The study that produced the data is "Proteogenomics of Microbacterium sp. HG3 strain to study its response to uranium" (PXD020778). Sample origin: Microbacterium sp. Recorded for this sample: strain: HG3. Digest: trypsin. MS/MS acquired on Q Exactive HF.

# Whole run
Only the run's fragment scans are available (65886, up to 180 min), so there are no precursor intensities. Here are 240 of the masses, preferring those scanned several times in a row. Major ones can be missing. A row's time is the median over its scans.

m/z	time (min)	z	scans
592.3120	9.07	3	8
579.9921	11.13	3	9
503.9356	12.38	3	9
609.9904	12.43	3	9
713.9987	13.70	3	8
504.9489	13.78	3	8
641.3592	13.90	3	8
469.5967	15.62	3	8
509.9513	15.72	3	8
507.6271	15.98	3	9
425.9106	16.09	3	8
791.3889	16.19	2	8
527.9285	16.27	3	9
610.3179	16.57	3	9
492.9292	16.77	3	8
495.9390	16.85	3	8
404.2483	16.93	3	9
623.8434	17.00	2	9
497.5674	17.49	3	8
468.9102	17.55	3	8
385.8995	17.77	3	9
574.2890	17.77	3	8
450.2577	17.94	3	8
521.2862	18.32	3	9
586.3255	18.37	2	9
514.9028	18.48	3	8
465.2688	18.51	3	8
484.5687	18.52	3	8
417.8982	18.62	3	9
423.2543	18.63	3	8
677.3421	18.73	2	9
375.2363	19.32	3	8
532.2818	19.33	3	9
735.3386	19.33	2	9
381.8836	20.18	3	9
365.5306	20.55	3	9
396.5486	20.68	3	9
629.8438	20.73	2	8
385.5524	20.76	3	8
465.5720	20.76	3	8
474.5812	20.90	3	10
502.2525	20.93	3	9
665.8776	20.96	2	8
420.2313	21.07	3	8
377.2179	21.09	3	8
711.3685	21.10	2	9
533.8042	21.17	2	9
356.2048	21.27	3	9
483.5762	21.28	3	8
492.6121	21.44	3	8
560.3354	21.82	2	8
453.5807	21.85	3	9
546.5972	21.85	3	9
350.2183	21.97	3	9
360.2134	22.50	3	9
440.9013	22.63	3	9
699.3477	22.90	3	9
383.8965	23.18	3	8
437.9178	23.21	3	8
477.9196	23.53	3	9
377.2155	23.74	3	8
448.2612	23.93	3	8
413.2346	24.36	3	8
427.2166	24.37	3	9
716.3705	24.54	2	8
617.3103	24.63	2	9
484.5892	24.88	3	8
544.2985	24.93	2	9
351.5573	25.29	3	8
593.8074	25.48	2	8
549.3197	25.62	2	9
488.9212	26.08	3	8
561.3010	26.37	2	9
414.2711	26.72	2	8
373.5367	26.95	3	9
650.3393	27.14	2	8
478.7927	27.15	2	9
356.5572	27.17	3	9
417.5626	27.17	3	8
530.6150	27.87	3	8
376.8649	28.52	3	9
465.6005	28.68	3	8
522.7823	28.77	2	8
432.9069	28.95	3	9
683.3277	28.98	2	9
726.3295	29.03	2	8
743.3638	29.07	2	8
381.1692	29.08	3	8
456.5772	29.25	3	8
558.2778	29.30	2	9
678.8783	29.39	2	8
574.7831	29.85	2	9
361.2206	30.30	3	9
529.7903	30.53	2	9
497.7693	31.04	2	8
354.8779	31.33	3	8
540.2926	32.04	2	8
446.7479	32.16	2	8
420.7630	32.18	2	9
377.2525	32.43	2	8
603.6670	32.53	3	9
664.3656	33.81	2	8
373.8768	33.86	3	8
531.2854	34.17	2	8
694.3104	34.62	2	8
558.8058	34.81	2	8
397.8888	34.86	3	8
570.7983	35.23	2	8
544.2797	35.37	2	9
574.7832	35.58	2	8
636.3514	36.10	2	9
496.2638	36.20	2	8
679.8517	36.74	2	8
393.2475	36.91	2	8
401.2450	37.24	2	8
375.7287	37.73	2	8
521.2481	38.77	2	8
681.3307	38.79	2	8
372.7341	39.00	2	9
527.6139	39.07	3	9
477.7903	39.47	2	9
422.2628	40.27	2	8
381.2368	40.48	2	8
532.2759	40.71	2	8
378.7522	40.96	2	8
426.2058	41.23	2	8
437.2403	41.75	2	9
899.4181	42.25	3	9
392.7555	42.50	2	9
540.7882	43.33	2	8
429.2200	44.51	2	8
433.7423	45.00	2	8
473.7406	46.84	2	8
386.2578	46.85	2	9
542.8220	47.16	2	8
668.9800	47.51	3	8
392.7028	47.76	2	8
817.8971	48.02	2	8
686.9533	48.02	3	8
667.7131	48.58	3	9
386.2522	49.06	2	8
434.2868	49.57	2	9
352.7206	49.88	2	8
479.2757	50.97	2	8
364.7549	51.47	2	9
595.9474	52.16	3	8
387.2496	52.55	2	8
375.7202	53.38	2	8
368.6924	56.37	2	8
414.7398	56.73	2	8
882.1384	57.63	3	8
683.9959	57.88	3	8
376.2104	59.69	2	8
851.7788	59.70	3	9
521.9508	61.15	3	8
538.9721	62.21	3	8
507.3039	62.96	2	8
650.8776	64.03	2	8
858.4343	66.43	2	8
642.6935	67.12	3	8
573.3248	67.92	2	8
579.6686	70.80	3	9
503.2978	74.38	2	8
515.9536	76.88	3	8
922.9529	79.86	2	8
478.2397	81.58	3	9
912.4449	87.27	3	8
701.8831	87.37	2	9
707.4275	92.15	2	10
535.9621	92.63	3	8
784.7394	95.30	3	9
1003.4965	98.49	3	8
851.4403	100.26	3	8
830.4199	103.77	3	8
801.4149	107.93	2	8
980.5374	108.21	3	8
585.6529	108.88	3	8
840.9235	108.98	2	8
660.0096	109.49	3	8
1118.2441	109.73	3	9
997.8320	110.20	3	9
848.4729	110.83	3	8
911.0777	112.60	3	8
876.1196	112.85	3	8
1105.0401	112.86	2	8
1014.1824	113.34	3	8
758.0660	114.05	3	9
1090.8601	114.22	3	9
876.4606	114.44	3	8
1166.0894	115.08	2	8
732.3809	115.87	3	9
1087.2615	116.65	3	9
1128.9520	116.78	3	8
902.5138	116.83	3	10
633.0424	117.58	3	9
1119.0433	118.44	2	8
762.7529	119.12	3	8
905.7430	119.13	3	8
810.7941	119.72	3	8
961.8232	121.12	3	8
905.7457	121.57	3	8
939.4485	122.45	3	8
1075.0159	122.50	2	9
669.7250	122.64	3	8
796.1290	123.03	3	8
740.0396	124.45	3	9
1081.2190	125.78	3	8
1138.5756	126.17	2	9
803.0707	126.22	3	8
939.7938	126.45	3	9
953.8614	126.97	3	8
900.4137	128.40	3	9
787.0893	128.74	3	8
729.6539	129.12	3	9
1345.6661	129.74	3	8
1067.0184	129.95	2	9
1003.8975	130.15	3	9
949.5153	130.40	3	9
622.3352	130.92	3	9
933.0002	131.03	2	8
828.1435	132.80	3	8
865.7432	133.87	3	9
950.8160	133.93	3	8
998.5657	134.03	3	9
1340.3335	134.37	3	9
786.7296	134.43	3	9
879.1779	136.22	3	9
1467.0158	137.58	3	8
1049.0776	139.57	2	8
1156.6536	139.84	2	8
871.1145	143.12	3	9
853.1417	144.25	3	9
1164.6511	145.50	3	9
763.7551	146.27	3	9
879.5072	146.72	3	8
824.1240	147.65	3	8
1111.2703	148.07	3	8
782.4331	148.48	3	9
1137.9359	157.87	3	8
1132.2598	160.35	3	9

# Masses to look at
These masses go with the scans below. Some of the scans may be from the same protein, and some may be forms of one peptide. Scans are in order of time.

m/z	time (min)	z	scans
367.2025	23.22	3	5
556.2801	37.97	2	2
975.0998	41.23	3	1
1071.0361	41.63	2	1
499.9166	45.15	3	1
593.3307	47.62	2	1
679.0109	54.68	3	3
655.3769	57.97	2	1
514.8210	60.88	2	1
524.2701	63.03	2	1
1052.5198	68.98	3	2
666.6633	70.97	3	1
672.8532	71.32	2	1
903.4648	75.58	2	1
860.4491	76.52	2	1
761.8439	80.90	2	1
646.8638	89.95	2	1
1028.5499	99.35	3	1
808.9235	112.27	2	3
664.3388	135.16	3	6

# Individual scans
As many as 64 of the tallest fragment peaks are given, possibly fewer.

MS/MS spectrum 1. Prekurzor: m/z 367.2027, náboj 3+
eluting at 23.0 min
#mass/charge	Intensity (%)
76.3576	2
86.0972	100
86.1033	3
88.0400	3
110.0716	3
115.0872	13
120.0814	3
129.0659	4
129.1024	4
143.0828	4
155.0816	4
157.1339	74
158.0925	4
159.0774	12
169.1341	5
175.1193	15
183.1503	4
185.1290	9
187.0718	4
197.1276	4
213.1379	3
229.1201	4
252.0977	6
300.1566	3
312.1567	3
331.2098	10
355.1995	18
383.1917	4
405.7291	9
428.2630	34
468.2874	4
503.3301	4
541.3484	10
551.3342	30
Assignments: 175.1193 is y1 +R, 159.0774 is b2 +GT, 158.0925 is b3^2+ +R, 428.2630 is b4 +L, 86.0972 is immonium L/I, 110.0716 is immonium H
Peptide: GTRLM(+15.99)HRGR
Estimated confidence: 75%

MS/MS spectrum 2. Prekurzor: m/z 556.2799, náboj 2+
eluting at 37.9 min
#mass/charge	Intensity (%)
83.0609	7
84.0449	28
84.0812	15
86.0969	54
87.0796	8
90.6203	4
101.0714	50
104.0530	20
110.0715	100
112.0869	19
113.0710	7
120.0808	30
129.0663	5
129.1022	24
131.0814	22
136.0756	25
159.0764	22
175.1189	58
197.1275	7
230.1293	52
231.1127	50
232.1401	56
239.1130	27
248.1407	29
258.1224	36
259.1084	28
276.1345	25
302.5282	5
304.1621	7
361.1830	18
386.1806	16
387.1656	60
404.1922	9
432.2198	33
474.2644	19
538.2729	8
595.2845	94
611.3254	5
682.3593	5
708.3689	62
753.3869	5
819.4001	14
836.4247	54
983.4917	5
Assignments: 175.1189 is y1 +R, 232.1401 is y2 +G, 361.1830 is y3 +E, 432.2198 is y4 +A, 595.2845 is y5 +Y, 708.3689 is y6 +I, 836.4247 is y7 +Q, 983.4917 is y8 +F, 276.1345 is b2 +QF, 404.1922 is b3 +Q, 819.4001 is y7-NH3, 258.1224 is b2-H2O, 259.1084 is b2-NH3, 386.1806 is b3-H2O, 387.1656 is b3-NH3, 101.0714 is a1, 248.1407 is a2, 84.0449 is immonium E-H2O, 86.0969 is immonium L/I, 112.0869 is immonium R-NH3, 120.0808 is immonium F, 136.0756 is immonium Y
Peptide: QFQIYAEGR
Estimated confidence: 99%

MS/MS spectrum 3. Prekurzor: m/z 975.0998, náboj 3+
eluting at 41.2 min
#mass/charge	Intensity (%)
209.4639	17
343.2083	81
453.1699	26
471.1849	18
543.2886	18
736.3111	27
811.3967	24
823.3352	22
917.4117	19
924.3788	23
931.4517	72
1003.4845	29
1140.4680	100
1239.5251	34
Assignments: 736.3111 is y6, 823.3352 is y7 +S, 924.3788 is y8 +T, 1140.4680 is y10 +SE, 1239.5251 is y11 +V, 471.1849 is b5-NH3, 811.3967 is b8-NH3
Peptide: QGSSQLNLSAC(+57.02)HGC(+57.02)ALVSETSC(+57.02)ETGNR
Estimated confidence: 60%

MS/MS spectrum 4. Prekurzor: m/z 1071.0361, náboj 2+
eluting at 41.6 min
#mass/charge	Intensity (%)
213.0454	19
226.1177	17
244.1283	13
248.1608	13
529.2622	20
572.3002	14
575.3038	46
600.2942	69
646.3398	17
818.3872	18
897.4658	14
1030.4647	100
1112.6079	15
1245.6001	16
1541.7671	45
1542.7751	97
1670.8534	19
Assignments: 248.1608 is y2 +TK, 575.3038 is y5 +PTE, 646.3398 is y6 +A, 818.3872 is y8 +GD, 1030.4647 is y10 +PD, 1541.7671 is y15, 529.2622 is b5, 600.2942 is b6 +A, 897.4658 is b9 +PTV, 572.3002 is a6, 226.1177 is GAP internal, 244.1283 is DK internal
Peptide: LDDKGAPTVTIPDGDAPTETK
Estimated confidence: 90%

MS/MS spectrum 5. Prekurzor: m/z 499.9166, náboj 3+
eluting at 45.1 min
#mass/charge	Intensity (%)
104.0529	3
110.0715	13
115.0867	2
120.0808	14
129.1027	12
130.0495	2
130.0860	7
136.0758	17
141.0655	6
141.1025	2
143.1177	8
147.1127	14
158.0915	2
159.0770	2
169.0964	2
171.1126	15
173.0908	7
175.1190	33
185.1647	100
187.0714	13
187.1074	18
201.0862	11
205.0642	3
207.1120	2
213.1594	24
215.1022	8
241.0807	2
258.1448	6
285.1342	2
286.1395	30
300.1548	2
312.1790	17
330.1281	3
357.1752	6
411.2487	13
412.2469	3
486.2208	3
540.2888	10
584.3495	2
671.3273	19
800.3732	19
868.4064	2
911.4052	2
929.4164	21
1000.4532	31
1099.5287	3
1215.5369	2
Assignments: 175.1190 is y1 +R, 312.1790 is y2 +H, 411.2487 is y3 +V, 540.2888 is y4 +E, 671.3273 is y5 +M, 800.3732 is y6 +E, 929.4164 is y7 +E, 1000.4532 is y8 +A, 1099.5287 is y9 +V, 213.1594 is b2 +LV, 158.0915 is y1-NH3, 911.4052 is y7-H2O, 185.1647 is a2, 143.1177 is VA-CO internal, 159.0770 is AD-CO internal, 171.1126 is VA internal, 173.0908 is AE-CO internal, 187.0714 is AD internal, 187.1074 is DV-CO internal, 201.0862 is AE internal, 215.1022 is DV internal, 286.1395 is VAD internal, 300.1548 is VAE internal, 330.1281 is AEE internal, 357.1752 is ADVA internal, 104.0529 is immonium M, 110.0715 is immonium H
Peptide: LVADVAEEMEVHR
Estimated confidence: 99%

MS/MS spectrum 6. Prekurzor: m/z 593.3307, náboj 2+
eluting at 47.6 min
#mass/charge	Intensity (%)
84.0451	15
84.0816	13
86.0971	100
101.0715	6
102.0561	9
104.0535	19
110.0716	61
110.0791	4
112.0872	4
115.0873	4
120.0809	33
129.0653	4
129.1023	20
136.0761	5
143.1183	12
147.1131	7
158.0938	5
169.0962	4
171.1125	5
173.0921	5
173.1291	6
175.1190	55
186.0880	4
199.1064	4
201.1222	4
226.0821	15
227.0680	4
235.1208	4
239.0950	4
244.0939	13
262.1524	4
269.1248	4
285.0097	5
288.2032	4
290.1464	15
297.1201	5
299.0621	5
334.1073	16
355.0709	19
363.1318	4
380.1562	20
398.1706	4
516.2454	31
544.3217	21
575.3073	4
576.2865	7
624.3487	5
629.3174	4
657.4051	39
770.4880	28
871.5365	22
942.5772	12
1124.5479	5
Assignments: 175.1190 is y1 +R, 288.2032 is y2 +L, 544.3217 is y5 +NAA, 657.4051 is y6 +I, 770.4880 is y7 +I, 871.5365 is y8 +T, 942.5772 is y9 +A, 244.0939 is b2 +EN, 158.0938 is y1-NH3, 226.0821 is b2-H2O, 227.0680 is b2-NH3, 297.1201 is b3-H2O, 398.1706 is b4-H2O, 102.0561 is a1, 173.0921 is AT internal, 186.0880 is NA internal, 84.0451 is immonium E-H2O, 86.0971 is immonium L/I, 112.0872 is immonium R-NH3
Peptide: ENATIINAALR
Estimated confidence: 99%

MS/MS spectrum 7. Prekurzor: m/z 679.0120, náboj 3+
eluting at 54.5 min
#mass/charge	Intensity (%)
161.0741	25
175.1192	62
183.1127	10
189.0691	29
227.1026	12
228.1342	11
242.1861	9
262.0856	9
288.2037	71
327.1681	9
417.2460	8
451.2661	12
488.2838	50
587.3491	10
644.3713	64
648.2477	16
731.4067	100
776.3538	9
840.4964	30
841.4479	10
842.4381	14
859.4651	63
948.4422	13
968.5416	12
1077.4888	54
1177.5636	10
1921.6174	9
Assignments: 175.1192 is y1 +R, 288.2037 is y2 +I, 417.2460 is y3 +E, 488.2838 is y4 +A, 587.3491 is y5 +V, 644.3713 is y6 +G, 731.4067 is y7 +S, 859.4651 is y8 +Q, 189.0691 is b2 +GM, 948.4422 is b8, 1077.4888 is b9 +E, 841.4479 is y8-H2O, 842.4381 is y8-NH3, 161.0741 is a2, 227.1026 is PE internal, 228.1342 is VQ internal, 242.1861 is LK internal, 648.2477 is PEYEE internal
Peptide: GMLKPEYEEVQSGVAEIR
Estimated confidence: 99%

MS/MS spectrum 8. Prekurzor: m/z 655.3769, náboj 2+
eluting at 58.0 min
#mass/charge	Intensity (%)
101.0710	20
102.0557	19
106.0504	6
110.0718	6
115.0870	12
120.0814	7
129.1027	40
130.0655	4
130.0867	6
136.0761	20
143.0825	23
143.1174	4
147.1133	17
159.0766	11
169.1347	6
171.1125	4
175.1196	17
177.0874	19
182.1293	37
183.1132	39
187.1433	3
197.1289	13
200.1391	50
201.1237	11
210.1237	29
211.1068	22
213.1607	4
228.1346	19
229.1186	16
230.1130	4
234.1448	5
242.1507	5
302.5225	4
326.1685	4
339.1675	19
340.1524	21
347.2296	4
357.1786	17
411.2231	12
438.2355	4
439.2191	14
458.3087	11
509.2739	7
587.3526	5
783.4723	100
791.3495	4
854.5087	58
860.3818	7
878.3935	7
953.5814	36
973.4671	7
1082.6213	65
Assignments: 175.1196 is y1 +R, 458.3087 is y4 +VAL, 587.3526 is y5 +E, 783.4723 is y7 +PV, 854.5087 is y8 +A, 953.5814 is y9 +V, 1082.6213 is y10 +E, 228.1346 is b2 +QV, 357.1786 is b3 +E, 210.1237 is b2-H2O, 211.1068 is b2-NH3, 339.1675 is b3-H2O, 340.1524 is b3-NH3, 438.2355 is b4-H2O, 439.2191 is b4-NH3, 509.2739 is b5-H2O, 101.0710 is a1, 200.1391 is a2, 143.1174 is VA-CO internal, 169.1347 is PV-CO internal, 171.1125 is VA internal, 197.1289 is PV internal, 201.1237 is VE-CO internal, 229.1186 is VE internal, 326.1685 is PVE internal, 102.0557 is immonium E
Peptide: QVEVAPVEVALR
Estimated confidence: 99%

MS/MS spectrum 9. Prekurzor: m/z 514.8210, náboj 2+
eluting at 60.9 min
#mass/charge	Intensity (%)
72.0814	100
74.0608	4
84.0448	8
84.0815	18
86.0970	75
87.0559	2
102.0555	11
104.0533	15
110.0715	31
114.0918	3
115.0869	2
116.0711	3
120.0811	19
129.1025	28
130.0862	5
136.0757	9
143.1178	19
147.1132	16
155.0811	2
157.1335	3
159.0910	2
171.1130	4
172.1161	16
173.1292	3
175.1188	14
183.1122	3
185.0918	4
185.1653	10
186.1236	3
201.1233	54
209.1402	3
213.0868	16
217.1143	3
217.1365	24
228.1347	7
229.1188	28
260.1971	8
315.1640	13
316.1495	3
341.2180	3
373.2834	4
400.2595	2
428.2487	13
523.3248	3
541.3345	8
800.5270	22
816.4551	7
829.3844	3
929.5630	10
Assignments: 147.1132 is y1 +K, 260.1971 is y2 +I, 373.2834 is y3 +I, 800.5270 is y7, 929.5630 is y8 +E, 229.1188 is b2 +VE, 316.1495 is b3 +S, 129.1025 is y1-H2O, 130.0862 is y1-NH3, 201.1233 is a2, 228.1347 is LN internal, 341.2180 is LNL internal, 428.2487 is SLNL internal, 72.0814 is immonium V, 84.0448 is immonium E-H2O, 84.0815 is immonium K-NH3, 86.0970 is immonium L/I, 87.0559 is immonium N, 102.0555 is immonium E
Peptide: VESLNLIIK
Estimated confidence: 99%

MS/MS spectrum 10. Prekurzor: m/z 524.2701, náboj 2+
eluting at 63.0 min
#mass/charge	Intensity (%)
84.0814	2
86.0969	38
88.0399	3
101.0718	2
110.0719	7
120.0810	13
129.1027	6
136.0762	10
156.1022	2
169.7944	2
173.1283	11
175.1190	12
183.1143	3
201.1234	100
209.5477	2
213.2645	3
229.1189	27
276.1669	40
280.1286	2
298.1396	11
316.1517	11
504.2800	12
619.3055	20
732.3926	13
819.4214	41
Assignments: 175.1190 is y1 +R, 276.1669 is y2 +T, 504.2800 is y4 +LD, 619.3055 is y5 +D, 732.3926 is y6 +L, 819.4214 is y7 +S, 229.1189 is b2 +DL, 316.1517 is b3 +S, 298.1396 is b3-H2O, 88.0399 is a1, 201.1234 is a2, 86.0969 is immonium L/I
Peptide: DLSLDLDTR
Estimated confidence: 99%

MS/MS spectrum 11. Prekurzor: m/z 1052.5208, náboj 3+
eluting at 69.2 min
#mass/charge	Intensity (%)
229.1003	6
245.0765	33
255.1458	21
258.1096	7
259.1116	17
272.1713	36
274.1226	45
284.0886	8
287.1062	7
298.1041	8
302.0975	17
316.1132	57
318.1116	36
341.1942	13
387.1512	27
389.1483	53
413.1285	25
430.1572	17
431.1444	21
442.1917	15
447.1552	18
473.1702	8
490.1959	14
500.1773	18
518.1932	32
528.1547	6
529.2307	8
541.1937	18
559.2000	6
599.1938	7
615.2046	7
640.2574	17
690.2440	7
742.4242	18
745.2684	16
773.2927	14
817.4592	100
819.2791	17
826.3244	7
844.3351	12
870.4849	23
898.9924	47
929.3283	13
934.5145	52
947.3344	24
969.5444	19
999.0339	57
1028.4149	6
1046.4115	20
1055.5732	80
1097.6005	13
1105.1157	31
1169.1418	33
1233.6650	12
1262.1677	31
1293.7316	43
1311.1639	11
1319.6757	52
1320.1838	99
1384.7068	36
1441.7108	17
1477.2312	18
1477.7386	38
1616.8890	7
Assignments: 272.1713 is y2 +PR, 742.4242 is y7, 870.4849 is y8 +Q, 969.5444 is y9 +V, 1097.6005 is y10 +Q, 1293.7316 is y12 +PV, 817.4592 is y15^2+ +PSR, 898.9924 is y16^2+ +Y, 934.5145 is y17^2+ +A, 999.0339 is y18^2+ +E, 1055.5732 is y19^2+ +L, 1105.1157 is y20^2+ +V, 1169.1418 is y21^2+ +Q, 1233.6650 is y22^2+ +E, 1262.1677 is y23^2+ +G, 1319.6757 is y24^2+ +N(+0.98), 1441.7108 is y26^2+ +DE, 1477.2312 is y27^2+ +A, 274.1226 is b3 +AMA, 389.1483 is b4 +D, 518.1932 is b5 +E, 690.2440 is b7 +N(+0.98)G, 819.2791 is b8 +E, 947.3344 is b9 +Q, 1046.4115 is b10 +V, 255.1458 is y2-NH3, 1616.8890 is y15-NH3, 1311.1639 is y24-NH3^2+, 500.1773 is b5-H2O, 615.2046 is b6-H2O, 929.3283 is b9-H2O, 1028.4149 is b10-H2O, 490.1959 is a5, 245.0765 is DE internal, 258.1096 is EQ internal, 284.0886 is EN(+0.98)G-H2O internal, 298.1041 is ADE-H2O internal, 302.0975 is EN(+0.98)G internal, 316.1132 is ADE internal, 318.1116 is MAD internal, 341.1942 is PSR internal, 430.1572 is N(+0.98)GEQ internal, 431.1444 is ADEN(+0.98) internal, 447.1552 is MADE internal, 1320.1838 is y24^2+ 13C, 1477.7386 is y27^2+ 13C
Peptide: AMADEN(+0.98)GEQVLEAYPSRPVQVQGLNSVPR
Estimated confidence: 99%

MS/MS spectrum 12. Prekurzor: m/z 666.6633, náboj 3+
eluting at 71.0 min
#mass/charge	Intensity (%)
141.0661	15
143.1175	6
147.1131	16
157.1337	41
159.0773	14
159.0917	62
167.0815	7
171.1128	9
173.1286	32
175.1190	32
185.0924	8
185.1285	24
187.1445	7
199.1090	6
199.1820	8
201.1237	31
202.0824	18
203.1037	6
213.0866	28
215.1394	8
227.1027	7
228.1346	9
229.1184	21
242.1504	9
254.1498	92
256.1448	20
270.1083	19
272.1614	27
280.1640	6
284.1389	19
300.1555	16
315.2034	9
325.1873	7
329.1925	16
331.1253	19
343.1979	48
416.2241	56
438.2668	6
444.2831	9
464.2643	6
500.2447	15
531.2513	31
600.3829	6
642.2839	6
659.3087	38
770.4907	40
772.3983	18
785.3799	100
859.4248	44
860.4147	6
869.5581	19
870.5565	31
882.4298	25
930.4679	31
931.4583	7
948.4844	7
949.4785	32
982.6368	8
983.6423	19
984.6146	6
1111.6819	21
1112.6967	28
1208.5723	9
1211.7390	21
Assignments: 175.1190 is y1 +R, 329.1925 is y3 +PG, 416.2241 is y4 +S, 531.2513 is y5 +D, 659.3087 is y6 +Q, 772.3983 is y7 +L, 859.4248 is y8 +S, 930.4679 is y9 +A, 500.2447 is b4, 785.3799 is b7 +IGD, 882.4298 is b8 +P, 642.2839 is y6-NH3, 1208.5723 is b11-H2O, 270.1083 is GDP internal, 331.1253 is QDS internal, 159.0917 is immonium W
Peptide: RLDDIGDPWASLQDSPGR
Estimated confidence: 99%
Likely also present: GTLAINSEVEIVGLRPTVK/3 at m/z 666.05, with 147.1131 is y1, 159.0773 is b2, 272.1614 is b3, 343.1979 is b4, 444.2831 is y4, 600.3829 is y5, 770.4907 is y7, 869.5581 is y8, 982.6368 is y9, 1111.6819 is y10

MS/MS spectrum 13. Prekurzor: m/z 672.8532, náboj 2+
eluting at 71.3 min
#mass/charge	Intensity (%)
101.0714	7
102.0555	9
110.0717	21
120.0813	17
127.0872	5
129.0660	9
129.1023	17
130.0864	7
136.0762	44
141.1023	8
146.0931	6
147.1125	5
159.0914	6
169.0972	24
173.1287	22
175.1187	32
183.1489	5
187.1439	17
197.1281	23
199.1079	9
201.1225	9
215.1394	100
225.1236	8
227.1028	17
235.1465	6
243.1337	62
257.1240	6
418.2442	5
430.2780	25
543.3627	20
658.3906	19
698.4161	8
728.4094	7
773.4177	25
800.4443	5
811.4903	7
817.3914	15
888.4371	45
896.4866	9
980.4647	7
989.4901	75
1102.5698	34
Assignments: 175.1187 is y1 +R, 430.2780 is y4 +AAL, 543.3627 is y5 +I, 658.3906 is y6 +D, 773.4177 is y7 +D, 888.4371 is y8 +D, 989.4901 is y9 +T, 1102.5698 is y10 +L, 243.1337 is b2 +EL, 225.1236 is b2-H2O, 102.0555 is a1, 215.1394 is a2
Peptide: ELLTDDDIAALR
Estimated confidence: 99%

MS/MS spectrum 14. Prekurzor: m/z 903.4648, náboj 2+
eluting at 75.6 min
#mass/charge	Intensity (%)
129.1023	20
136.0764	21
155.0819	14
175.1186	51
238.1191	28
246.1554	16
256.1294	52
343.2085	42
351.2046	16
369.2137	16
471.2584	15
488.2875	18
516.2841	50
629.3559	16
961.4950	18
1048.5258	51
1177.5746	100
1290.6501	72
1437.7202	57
Assignments: 175.1186 is y1 +R, 246.1554 is y2 +A, 961.4950 is y9, 1048.5258 is y10 +S, 1177.5746 is y11 +E, 1290.6501 is y12 +I, 1437.7202 is y13 +F, 155.0819 is b2 +PG, 256.1294 is b3 +T, 369.2137 is b4 +L, 516.2841 is b5 +F, 238.1191 is b3-H2O, 351.2046 is b4-H2O, 488.2875 is a5
Peptide: PGTLFIESSTIAVDEAR
Estimated confidence: 99%

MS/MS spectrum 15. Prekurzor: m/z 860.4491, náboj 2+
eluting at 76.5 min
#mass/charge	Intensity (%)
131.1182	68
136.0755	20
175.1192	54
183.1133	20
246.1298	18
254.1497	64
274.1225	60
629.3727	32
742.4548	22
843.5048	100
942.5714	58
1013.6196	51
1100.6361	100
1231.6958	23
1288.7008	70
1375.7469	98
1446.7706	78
Assignments: 175.1192 is y1 +R, 629.3727 is y6, 742.4548 is y7 +I, 843.5048 is y8 +T, 942.5714 is y9 +V, 1013.6196 is y10 +A, 1100.6361 is y11 +S, 1231.6958 is y12 +M, 1288.7008 is y13 +G, 1375.7469 is y14 +S, 1446.7706 is y15 +A, 274.1225 is b2 +LC(+57.02), 246.1298 is a2
Peptide: LC(+57.02)ASGMSAVTIAAQAIR
Estimated confidence: 99%

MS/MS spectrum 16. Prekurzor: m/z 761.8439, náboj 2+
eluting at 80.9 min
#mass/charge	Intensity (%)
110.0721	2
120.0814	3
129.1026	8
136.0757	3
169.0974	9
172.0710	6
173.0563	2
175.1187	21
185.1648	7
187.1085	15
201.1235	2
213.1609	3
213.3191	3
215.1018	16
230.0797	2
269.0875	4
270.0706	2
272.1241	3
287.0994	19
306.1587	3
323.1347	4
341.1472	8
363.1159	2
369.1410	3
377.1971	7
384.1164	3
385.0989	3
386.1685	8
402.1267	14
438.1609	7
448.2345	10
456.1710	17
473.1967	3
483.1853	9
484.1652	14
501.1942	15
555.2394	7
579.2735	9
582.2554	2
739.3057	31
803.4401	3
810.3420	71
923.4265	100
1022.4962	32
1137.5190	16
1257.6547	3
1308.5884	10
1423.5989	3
Assignments: 175.1187 is y1 +R, 306.1587 is y2 +M, 377.1971 is y3 +A, 448.2345 is y4 +A, 579.2735 is y5 +M, 739.3057 is y6 +C(+57.02), 810.3420 is y7 +A, 923.4265 is y8 +L, 1022.4962 is y9 +V, 1137.5190 is y10 +D, 1308.5884 is y12 +GN, 1423.5989 is y13 +D, 215.1018 is b2 +VD, 272.1241 is b3 +G, 386.1685 is b4 +N, 501.1942 is b5 +D, 369.1410 is b4-NH3, 483.1853 is b5-H2O, 484.1652 is b5-NH3, 582.2554 is b6-H2O, 187.1085 is a2, 473.1967 is a5, 172.0710 is GN internal, 173.0563 is DG internal, 185.1648 is VL-CO internal, 213.1609 is VL internal, 287.0994 is DGN internal, 363.1159 is AC(+57.02)M internal, 402.1267 is DGND internal
Peptide: VDGNDVLAC(+57.02)MAAMR
Estimated confidence: 99%

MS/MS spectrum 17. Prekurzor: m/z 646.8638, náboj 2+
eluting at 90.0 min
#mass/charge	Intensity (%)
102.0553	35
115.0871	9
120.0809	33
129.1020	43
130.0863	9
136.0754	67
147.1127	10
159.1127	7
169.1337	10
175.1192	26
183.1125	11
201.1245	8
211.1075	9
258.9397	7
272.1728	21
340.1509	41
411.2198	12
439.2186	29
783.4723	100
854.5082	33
Compared with scan 8, the neutral mass is about 17.03 Da lighter. The peaks in common include scan 8's y1, y7 and y8. Shifted by that mass: scan 8's b2 to 211.1075, b3 to 340.1509.
Assignments: 175.1192 is y1 +R, 783.4723 is y7, 854.5082 is y8 +A, 211.1075 is b2 +(-17.03)-QV, 340.1509 is b3 +E, 439.2186 is b4 +V, 183.1125 is a2, 102.0553 is immonium E
Peptide: (-17.03)-QVEVAPVEVALR
Estimated confidence: 90%

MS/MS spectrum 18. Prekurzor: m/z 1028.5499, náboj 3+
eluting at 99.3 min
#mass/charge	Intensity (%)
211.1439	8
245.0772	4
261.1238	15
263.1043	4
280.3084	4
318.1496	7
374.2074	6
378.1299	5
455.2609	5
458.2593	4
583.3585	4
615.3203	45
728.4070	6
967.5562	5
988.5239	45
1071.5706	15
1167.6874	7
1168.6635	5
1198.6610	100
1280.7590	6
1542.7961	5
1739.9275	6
Assignments: 615.3203 is y6, 728.4070 is y7 +L, 988.5239 is y9 +PY, 1198.6610 is y11 +PI, 455.2609 is b6, 583.3585 is b7 +K, 967.5562 is b11, 1280.7590 is b14 +SII, 211.1439 is PI internal, 245.0772 is DE internal, 261.1238 is PY internal, 263.1043 is DF internal, 374.2074 is IPY internal, 378.1299 is DFD internal
Peptide: AIAAGAKPSTVSIIDFDEVPIPYLPGNATR
Estimated confidence: 90%

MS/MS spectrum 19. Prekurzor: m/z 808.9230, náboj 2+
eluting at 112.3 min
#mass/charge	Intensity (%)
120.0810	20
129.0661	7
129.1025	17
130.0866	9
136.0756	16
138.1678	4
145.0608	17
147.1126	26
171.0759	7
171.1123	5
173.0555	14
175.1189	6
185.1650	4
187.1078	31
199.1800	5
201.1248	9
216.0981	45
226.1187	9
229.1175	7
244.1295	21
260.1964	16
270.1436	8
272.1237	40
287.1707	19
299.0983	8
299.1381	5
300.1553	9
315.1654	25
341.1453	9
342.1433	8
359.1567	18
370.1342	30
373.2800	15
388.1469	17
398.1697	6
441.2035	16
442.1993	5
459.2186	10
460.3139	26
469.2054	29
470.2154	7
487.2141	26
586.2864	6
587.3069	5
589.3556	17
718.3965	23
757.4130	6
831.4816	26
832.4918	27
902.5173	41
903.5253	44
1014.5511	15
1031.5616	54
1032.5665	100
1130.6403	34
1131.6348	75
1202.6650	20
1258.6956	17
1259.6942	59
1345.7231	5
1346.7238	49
Assignments: 147.1126 is y1 +K, 260.1964 is y2 +L, 373.2800 is y3 +L, 460.3139 is y4 +S, 589.3556 is y5 +E, 718.3965 is y6 +E, 831.4816 is y7 +L, 902.5173 is y8 +A, 1031.5616 is y9 +E, 1130.6403 is y10 +V, 1258.6956 is y12 +GA, 1345.7231 is y13 +S, 173.0555 is b2 +GD, 272.1237 is b3 +V, 359.1567 is b4 +S, 487.2141 is b6 +GA, 586.2864 is b7 +V, 129.1025 is y1-H2O, 130.0866 is y1-NH3, 341.1453 is b4-H2O, 398.1697 is b5-H2O, 469.2054 is b6-H2O, 145.0608 is a2, 244.1295 is a3, 459.2186 is a6, 129.0661 is GA internal, 171.1123 is AV internal, 187.1078 is VS internal, 201.1248 is SL internal, 216.0981 is SGA internal, 229.1175 is VE internal, 300.1553 is AVE internal, 315.1654 is VSGA internal, 832.4918 is y7 13C, 903.5253 is y8 13C
Peptide: GDVSGAVEALEESLLK
Estimated confidence: 99%

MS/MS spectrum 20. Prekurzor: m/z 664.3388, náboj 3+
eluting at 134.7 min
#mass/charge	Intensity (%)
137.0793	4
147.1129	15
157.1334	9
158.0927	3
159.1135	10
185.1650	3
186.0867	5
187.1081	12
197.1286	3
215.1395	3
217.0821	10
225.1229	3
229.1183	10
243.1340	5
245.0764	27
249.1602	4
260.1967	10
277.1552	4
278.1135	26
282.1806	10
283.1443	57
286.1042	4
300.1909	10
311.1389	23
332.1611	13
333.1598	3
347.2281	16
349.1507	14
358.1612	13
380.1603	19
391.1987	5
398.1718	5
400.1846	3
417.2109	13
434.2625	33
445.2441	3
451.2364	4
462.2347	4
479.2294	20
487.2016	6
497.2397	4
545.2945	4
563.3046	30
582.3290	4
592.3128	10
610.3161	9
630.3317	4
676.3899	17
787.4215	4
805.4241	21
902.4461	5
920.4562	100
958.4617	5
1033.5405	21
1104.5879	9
Assignments: 147.1129 is y1 +K, 260.1967 is y2 +L, 347.2281 is y3 +S, 434.2625 is y4 +S, 563.3046 is y5 +E, 676.3899 is y6 +I, 805.4241 is y7 +E, 920.4562 is y8 +D, 1033.5405 is y9 +I, 1104.5879 is y10 +A, 311.1389 is b2 +FY, 398.1718 is b3 +S, 497.2397 is b4 +V, 610.3161 is b5 +I, 958.4617 is b8 +YNA, 545.2945 is y5-H2O, 787.4215 is y7-H2O, 902.4461 is y8-H2O, 380.1603 is b3-H2O, 479.2294 is b4-H2O, 592.3128 is b5-H2O, 283.1443 is a2, 582.3290 is a5, 158.0927 is NA-CO internal, 159.1135 is SV-CO internal, 186.0867 is NA internal, 187.1081 is SV internal, 215.1395 is EI-CO internal, 217.0821 is ES internal, 225.1229 is EI-H2O internal, 229.1183 is ID internal, 243.1340 is EI internal, 245.0764 is DE internal, 249.1602 is IY-CO internal, 277.1552 is IY internal, 278.1135 is YN internal, 282.1806 is SVI-H2O internal, 300.1909 is SVI internal, 349.1507 is YNA internal, 358.1612 is IDE internal, 391.1987 is IYN internal, 462.2347 is IYNA internal, 487.2016 is DEIE internal
Peptide: FYSVIYNAIDEIESSLK
Estimated confidence: 99%

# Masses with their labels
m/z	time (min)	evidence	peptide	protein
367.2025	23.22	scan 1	GTRLM(+15.99)HRGR (uncertain)	-
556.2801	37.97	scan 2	QFQIYAEGR	-
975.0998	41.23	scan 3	QGSSQLNLSAC(+57.02)HGC(+57.02)ALVSETSC(+57.02)ETGNR (uncertain)	-
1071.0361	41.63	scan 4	LDDKGAPTVTIPDGDAPTETK	Peptidyl-prolyl cis-trans isomerase (A0AAJ5SH46)
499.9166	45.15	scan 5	LVADVAEEMEVHR	-
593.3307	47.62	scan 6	ENATIINAALR	Hydantoinase/oxoprolinase family protein (A0AAJ5VCK6)
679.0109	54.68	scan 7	GMLKPEYEEVQSGVAEIR	infB
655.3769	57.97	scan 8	QVEVAPVEVALR	-
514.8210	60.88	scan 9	VESLNLIIK	infB
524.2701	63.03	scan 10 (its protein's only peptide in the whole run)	DLSLDLDTR	Putative sensory transduction protein (A0A4Y4BDM7) (rests on one peptide)
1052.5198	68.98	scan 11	AMADEN(+0.98)GEQVLEAYPSRPVQVQGLNSVPR	infB
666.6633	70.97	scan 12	RLDDIGDPWASLQDSPGR	-
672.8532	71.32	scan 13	ELLTDDDIAALR	-
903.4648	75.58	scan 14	PGTLFIESSTIAVDEAR	mmsB
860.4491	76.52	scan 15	LC(+57.02)ASGMSAVTIAAQAIR	-
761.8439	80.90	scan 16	VDGNDVLAC(+57.02)MAAMR	-
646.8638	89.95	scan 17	(-17.03)-QVEVAPVEVALR	-
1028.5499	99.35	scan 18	AIAAGAKPSTVSIIDFDEVPIPYLPGNATR	Hydantoinase/oxoprolinase family protein (A0AAJ5VCK6)
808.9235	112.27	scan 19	GDVSGAVEALEESLLK	infB
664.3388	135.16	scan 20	FYSVIYNAIDEIESSLK	infB

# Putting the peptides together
- Scans 6 and 18: 2 peptides of Hydantoinase/oxoprolinase family protein (PWF71_03555, A0AAJ5VCK6, Microbacterium maritypicum). These scans cover residues 193-203 and 473-502 of its 515 residues.
- Scans 7, 9, 11, 19 and 20: 5 peptides of Translation initiation factor IF-2 (infB, A0AAJ5SH03, Microbacterium maritypicum). These scans cover residues 636-664, 715-739 and 797-831 of its 919 residues.